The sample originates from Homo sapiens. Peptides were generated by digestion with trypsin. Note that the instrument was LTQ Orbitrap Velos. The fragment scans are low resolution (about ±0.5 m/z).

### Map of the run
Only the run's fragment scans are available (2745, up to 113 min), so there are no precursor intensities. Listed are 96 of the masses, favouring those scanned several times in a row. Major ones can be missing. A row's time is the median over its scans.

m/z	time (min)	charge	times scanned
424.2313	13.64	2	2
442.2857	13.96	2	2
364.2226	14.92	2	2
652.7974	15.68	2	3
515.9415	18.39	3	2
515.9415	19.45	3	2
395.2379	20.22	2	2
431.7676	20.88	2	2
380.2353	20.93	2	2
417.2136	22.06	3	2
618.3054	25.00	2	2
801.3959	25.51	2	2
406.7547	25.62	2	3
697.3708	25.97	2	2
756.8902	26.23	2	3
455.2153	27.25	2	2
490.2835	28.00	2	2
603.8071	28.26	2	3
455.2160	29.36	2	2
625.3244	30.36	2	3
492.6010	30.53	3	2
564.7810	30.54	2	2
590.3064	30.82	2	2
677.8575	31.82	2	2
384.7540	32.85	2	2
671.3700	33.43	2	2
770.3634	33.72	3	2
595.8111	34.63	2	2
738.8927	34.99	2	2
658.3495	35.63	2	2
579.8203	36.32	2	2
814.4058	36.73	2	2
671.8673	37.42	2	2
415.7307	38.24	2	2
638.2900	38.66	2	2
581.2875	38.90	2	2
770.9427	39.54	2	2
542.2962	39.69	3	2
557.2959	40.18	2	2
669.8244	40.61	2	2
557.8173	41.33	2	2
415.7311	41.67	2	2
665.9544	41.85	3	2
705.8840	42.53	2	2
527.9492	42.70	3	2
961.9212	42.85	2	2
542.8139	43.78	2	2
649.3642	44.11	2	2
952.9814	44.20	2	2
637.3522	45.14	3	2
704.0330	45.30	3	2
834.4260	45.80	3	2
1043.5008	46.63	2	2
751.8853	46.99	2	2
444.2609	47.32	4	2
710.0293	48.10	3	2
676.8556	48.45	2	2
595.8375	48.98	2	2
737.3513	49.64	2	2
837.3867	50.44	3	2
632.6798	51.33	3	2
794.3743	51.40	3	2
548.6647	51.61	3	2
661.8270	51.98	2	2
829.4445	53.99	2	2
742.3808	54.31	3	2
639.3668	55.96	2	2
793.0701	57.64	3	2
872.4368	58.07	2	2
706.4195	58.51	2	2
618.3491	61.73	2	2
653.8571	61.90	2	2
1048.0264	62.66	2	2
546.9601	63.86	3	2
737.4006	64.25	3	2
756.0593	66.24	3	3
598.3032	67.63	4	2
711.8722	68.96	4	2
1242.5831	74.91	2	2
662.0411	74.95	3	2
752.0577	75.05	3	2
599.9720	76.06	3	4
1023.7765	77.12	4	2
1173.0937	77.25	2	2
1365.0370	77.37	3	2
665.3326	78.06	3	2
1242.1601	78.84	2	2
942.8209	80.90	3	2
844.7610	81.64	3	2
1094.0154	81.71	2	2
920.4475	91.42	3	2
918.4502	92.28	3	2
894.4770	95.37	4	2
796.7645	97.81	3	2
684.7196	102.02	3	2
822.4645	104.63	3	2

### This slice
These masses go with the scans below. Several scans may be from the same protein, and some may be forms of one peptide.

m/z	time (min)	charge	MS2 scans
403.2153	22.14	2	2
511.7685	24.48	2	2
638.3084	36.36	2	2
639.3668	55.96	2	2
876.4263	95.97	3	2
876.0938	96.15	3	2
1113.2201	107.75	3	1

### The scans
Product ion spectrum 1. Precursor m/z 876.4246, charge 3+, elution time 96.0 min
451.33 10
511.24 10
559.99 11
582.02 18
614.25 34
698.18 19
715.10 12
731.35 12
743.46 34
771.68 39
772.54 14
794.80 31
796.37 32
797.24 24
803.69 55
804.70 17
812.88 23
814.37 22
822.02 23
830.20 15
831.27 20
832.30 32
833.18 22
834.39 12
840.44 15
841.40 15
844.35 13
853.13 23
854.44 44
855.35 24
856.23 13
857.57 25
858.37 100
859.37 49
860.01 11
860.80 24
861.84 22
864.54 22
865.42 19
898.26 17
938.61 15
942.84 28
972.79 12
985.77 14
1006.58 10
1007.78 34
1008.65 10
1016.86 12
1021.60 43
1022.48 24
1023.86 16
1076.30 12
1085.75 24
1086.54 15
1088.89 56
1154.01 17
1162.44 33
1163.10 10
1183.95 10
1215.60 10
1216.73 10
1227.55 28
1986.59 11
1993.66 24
Proposed peptide: NQDVHSINLPFFETLQ(+0.98)EYFER (firm)
Source protein: Apolipoprotein B-100 (APOB, P04114)
Explained peaks:
  451.33 y(3)
  511.24 b(9)++
  559.99 b(10)++
  614.25 y(4)
  698.18 b(12)-H2O++
  743.46 y(5)
  771.68 b(13)++
  803.69 y(12)++
  822.02 b(14)++
  854.44 y(6)-H2O
  855.35 y(6)-H2O 13C
  860.80 y(13)++
  985.77 y(7)
  1007.78 b(17)++
  1021.60 b(9)
  1022.48 b(9) 13C
  1088.89 b(18)++
  1162.44 b(19)++
  1215.60 y(9)
  1227.55 b(20)++

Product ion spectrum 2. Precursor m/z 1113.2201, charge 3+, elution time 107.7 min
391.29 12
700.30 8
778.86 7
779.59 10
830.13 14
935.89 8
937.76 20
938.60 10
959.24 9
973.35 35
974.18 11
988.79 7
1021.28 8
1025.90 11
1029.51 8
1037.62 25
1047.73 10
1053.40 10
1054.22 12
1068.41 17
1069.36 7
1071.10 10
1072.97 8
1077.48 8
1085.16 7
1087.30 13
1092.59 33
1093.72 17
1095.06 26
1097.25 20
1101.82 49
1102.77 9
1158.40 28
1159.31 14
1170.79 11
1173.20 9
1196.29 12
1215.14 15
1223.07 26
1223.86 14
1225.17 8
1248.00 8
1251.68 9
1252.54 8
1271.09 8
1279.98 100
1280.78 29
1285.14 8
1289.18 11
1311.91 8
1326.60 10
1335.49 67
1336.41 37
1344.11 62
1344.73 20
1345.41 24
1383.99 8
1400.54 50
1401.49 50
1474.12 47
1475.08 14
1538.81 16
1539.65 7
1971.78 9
Proposed peptide: FNEFIQNELQ(+0.98)EASQELQQIHQYIM(+15.99)ALR (speculative); else FNEFIQNELQEASQ(+0.98)ELQQIHQYIM(+15.99)ALR (speculative); else FNEFIQNELQEASQELQ(+0.98)QIHQYIM(+15.99)ALR (speculative); else FNEFIQNELQEASQELQQ(+0.98)IHQYIM(+15.99)ALR (speculative)
Same sequence; the site is what is uncertain.
Source protein: Apolipoprotein B-100 (APOB, P04114), if the peptide is right
Explained peaks (best match):
  391.29 b(3)
  779.59 b(6)
  830.13 y(13)++
  937.76 y(15)++
  973.35 y(16)++
  1025.90 b(17)++
  1029.51 y(8)-H2O
  1037.62 y(17)++
  1047.73 y(8)
  1101.82 y(18)++
  1158.40 y(19)++
  1223.07 y(20)++
  1271.09 y(21)-H2O++
  1279.98 y(21)++
  1344.11 y(22)++
  1400.54 y(23)++
  1474.12 y(24)++
  1538.81 y(25)++

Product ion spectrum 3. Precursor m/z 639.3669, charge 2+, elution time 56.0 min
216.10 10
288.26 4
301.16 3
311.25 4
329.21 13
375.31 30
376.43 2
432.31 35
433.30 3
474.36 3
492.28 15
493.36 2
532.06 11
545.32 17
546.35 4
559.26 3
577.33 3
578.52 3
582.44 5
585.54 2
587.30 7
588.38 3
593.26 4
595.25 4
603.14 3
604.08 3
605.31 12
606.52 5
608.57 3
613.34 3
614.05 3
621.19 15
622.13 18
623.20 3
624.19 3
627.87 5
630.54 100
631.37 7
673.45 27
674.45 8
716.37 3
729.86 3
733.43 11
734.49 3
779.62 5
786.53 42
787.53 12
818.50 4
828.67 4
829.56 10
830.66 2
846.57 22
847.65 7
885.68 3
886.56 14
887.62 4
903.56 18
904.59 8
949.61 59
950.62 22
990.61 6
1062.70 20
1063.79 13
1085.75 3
Proposed peptide: NLTYLQLKER (tentative); else NTLYLQLKER (speculative)
The peaks leave doubt about the order of one residue pair.
Source protein: Desmoplakin (DSP, P15924), if the peptide is right
Explained peaks (best match):
  301.16 a(3)
  311.25 b(3)-H2O
  329.21 b(3)
  432.31 y(3)
  433.30 y(3) 13C
  474.36 b(4)-H2O
  492.28 b(4)
  493.36 b(4) 13C
  545.32 y(4)
  546.35 y(4) 13C
  582.44 y(9)++
  587.30 b(5)-H2O
  605.31 b(5)
  630.54 precursor-H2O++
  673.45 y(5)
  674.45 y(5) 13C
  716.37 b(6)-NH3
  733.43 b(6)
  734.49 b(6) 13C
  786.53 y(6)
  787.53 y(6) 13C
  818.50 a(7)
  829.56 b(7)-NH3
  830.66 b(7)-NH3 13C
  846.57 b(7)
  847.65 b(7) 13C
  949.61 y(7)
  950.62 y(7) 13C

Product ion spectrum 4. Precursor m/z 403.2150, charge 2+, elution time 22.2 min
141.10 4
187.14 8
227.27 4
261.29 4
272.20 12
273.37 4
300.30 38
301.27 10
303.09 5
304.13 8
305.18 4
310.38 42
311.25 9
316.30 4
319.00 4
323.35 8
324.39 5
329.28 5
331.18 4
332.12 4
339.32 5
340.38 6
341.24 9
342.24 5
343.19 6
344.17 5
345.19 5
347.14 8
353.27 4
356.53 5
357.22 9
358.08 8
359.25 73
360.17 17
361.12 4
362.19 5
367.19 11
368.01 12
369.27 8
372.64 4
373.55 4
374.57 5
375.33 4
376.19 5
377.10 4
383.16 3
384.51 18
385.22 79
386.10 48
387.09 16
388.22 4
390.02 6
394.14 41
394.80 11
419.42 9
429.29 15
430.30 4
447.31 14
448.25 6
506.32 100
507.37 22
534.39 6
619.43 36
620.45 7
Proposed peptide: AIDSFPR (tentative); else ADISFPR (speculative); else GEIFPSR (speculative)
Source protein: Sodium leak channel NALCN (NALCN, Q8IZF0), if the peptide is right
Explained peaks (best match):
  272.20 y(2) or a(3)
  300.30 b(3)
  368.01 y(6)++
  369.27 b(4)-H2O
  394.14 precursor-H2O++
  419.42 y(3)
  506.32 y(4)
  507.37 y(4) 13C
  534.39 b(5)

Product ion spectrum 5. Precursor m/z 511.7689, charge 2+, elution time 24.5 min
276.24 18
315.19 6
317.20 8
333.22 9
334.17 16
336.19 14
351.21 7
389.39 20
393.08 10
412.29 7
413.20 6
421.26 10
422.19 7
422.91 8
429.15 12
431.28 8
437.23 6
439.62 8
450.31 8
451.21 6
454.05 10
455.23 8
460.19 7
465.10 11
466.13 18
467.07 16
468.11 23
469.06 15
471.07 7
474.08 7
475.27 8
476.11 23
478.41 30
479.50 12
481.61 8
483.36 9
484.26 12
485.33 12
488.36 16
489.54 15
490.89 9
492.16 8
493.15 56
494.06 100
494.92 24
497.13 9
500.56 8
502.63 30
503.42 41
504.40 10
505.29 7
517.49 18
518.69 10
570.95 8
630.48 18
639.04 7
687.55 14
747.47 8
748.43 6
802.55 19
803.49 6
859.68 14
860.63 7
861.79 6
Proposed peptide: YGDGIQLTR (firm)
Source protein: Desmoplakin (DSP, P15924)
Explained peaks:
  276.24 y(2)
  336.19 b(3)
  389.39 y(3)
  488.36 b(5)-H2O
  517.49 y(4)
  630.48 y(5)
  687.55 y(6)
  747.47 b(7)
  802.55 y(7)
  803.49 y(7) 13C
  859.68 y(8)
  860.63 y(8) 13C

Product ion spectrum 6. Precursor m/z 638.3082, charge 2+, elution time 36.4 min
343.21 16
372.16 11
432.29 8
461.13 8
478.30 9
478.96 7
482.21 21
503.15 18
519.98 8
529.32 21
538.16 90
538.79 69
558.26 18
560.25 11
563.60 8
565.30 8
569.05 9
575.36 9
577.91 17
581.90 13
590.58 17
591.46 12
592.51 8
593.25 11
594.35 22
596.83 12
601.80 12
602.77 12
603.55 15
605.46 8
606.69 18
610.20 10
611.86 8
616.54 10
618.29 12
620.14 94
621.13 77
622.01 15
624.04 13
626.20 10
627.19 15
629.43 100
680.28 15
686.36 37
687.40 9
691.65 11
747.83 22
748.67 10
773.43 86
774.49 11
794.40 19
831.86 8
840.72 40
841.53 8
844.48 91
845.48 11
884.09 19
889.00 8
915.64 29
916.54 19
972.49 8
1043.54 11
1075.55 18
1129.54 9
Proposed peptide: GM(+15.99)NLASFFSASK (firm)
Source protein: ATP-binding cassette sub-family C member 4 (ABCC4, O15439)
Explained peaks:
  432.29 b(4)
  503.15 b(5)
  629.43 precursor-H2O++
  686.36 y(6)
  687.40 y(6) 13C
  773.43 y(7)
  774.49 y(7) 13C
  844.48 y(8)
  845.48 y(8) 13C
  1129.54 b(11)

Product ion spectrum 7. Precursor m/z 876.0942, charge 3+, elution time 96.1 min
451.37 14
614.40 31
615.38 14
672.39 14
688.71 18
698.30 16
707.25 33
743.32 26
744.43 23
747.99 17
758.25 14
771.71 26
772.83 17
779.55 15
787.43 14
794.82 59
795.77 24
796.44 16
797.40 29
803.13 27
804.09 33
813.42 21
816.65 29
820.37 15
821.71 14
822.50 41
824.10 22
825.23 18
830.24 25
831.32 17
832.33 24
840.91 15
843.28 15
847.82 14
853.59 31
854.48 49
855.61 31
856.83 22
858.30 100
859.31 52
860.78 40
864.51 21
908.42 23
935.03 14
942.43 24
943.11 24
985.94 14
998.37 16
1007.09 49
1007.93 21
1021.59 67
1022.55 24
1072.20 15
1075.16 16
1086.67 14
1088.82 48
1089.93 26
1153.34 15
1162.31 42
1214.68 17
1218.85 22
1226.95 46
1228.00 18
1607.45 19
Against scan 1, the neutral mass is about 0.99 Da lighter. The peaks in common include that scan's b(9), b(13)++, b(18)++, b(19)++, y(3), y(4) and y(5).
Proposed peptide: NQDVHSINLPFFETLQEYFER (firm)
Source protein: Apolipoprotein B-100 (APOB, P04114)
Explained peaks:
  451.37 y(3)
  614.40 y(4)
  615.38 y(4) 13C
  707.25 b(12)++
  743.32 y(5)
  771.71 b(13)++
  854.48 y(6)-NH3
  855.61 y(6)-NH3 13C
  908.42 b(8)
  942.43 b(16)++
  1007.09 b(17)++
  1021.59 b(9)
  1022.55 b(9) 13C
  1088.82 b(18)++
  1153.34 b(19)-H2O++
  1162.31 b(19)++
  1214.68 y(9)
  1226.95 b(20)++

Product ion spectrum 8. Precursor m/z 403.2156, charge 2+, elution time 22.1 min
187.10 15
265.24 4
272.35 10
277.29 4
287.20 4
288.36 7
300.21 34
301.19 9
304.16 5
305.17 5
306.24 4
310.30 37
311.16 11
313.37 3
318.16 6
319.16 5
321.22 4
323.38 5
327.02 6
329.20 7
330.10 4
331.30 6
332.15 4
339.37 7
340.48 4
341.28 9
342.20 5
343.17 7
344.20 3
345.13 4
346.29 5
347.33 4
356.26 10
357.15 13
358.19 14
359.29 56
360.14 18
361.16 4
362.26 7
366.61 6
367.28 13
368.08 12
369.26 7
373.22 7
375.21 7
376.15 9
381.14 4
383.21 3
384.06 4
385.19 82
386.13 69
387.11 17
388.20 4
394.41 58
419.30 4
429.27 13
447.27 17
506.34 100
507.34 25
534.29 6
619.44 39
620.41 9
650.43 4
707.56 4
Proposed peptide: AIDSFPR (tentative); else ADISFPR (speculative)
The peaks leave doubt about the order of one residue pair.
Source protein: Sodium leak channel NALCN (NALCN, Q8IZF0), if the peptide is right
Explained peaks (best match):
  272.35 y(2) or a(3)
  300.21 b(3)
  394.41 precursor-H2O++
  419.30 y(3)
  506.34 y(4)
  507.34 y(4) 13C
  534.29 b(5)

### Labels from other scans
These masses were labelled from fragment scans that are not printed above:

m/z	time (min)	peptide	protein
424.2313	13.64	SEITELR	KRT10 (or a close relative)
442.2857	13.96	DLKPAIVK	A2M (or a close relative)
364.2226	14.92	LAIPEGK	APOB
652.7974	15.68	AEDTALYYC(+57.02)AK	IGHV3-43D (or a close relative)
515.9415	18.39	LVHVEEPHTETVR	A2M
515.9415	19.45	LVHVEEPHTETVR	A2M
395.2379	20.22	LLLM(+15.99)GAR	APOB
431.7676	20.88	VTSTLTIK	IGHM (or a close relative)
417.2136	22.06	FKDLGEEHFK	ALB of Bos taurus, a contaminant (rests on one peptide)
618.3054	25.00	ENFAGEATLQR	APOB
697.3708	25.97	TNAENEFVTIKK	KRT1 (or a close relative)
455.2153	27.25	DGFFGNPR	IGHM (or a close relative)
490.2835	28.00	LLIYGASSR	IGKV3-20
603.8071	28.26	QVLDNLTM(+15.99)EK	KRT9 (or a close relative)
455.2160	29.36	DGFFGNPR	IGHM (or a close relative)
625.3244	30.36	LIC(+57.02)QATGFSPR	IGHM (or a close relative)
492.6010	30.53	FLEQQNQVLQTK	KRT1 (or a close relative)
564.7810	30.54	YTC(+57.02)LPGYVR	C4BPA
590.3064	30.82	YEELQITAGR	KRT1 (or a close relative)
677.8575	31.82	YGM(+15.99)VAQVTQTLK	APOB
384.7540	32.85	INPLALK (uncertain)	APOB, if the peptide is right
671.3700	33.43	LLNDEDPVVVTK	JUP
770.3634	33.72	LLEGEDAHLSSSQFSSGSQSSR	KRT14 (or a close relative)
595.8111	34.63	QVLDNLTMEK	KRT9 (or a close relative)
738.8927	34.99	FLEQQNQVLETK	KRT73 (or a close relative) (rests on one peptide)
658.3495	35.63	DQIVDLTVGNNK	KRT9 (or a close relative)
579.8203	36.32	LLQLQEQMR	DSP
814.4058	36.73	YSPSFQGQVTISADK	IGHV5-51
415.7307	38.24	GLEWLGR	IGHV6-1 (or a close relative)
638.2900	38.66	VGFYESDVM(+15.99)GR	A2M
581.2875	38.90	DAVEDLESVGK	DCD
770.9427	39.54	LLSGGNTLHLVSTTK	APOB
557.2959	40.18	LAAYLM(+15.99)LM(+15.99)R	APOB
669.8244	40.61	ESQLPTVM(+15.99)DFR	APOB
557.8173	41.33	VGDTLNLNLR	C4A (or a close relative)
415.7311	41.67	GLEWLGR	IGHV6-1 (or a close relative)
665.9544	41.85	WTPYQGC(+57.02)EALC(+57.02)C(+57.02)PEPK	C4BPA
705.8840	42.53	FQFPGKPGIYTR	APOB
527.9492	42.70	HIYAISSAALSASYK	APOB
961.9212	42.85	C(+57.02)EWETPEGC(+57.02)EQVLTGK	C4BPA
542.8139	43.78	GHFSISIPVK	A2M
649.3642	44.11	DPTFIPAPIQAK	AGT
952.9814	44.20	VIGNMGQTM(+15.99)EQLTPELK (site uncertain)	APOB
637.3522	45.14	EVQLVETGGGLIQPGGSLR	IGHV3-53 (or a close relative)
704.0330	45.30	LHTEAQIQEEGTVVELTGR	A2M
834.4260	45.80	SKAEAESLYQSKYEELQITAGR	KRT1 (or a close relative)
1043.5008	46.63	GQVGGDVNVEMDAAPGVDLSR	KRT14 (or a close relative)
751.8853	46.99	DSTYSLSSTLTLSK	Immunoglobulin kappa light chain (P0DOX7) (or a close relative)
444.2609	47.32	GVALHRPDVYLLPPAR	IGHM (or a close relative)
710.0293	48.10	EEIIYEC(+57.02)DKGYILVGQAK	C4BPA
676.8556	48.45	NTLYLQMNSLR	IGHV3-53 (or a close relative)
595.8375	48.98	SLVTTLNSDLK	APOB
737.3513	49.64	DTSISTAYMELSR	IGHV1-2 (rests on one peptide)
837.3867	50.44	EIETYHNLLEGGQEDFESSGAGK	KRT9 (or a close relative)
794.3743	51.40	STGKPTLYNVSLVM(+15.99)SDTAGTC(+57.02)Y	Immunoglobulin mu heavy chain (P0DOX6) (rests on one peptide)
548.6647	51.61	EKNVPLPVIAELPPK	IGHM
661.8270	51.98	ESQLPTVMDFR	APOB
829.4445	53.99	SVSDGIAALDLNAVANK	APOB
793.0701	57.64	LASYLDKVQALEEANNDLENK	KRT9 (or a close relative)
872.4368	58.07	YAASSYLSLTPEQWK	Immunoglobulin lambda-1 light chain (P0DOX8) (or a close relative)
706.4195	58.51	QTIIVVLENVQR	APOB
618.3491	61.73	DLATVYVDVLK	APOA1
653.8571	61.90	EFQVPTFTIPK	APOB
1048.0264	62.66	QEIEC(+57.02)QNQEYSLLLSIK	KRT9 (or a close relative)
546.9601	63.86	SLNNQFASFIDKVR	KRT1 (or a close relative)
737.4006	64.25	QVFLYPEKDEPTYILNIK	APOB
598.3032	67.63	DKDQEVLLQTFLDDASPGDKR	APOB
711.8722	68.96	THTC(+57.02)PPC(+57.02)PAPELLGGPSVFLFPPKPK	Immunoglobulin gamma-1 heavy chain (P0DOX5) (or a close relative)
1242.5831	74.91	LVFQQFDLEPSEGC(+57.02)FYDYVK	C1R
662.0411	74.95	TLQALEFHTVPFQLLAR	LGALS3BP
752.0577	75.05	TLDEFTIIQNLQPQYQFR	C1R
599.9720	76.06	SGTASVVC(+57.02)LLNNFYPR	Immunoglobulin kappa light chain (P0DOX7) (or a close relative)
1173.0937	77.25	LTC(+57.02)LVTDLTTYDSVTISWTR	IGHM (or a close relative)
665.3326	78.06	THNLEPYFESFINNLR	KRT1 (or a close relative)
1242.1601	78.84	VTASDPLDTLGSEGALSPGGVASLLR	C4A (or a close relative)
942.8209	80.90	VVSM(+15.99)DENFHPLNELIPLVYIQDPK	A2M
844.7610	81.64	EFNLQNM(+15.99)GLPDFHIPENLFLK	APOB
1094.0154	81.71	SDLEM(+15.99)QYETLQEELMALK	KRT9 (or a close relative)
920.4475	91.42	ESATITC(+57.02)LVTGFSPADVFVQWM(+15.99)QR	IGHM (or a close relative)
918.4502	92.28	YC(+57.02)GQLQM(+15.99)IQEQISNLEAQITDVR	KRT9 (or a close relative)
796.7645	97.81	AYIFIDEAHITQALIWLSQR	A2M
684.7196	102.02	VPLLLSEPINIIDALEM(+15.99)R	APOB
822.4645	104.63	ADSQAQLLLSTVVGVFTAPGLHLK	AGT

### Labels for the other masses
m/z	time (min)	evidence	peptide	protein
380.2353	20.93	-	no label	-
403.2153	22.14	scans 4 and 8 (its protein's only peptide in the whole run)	AIDSFPR (uncertain)	NALCN, if the peptide is right (rests on one peptide)
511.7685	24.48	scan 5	YGDGIQLTR	DSP
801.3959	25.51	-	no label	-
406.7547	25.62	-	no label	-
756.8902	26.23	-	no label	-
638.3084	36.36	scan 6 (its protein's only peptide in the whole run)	GM(+15.99)NLASFFSASK	ABCC4 (rests on one peptide)
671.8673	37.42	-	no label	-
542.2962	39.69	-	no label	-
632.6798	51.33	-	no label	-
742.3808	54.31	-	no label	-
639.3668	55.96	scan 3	NLTYLQLKER (uncertain)	DSP, if the peptide is right
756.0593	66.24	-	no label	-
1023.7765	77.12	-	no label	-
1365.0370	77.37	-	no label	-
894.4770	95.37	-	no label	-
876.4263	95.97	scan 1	NQDVHSINLPFFETLQ(+0.98)EYFER	APOB
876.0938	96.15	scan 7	NQDVHSINLPFFETLQEYFER	APOB
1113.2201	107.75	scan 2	FNEFIQNELQ(+0.98)EASQELQQIHQYIM(+15.99)ALR (only a guess)	APOB, if the peptide is right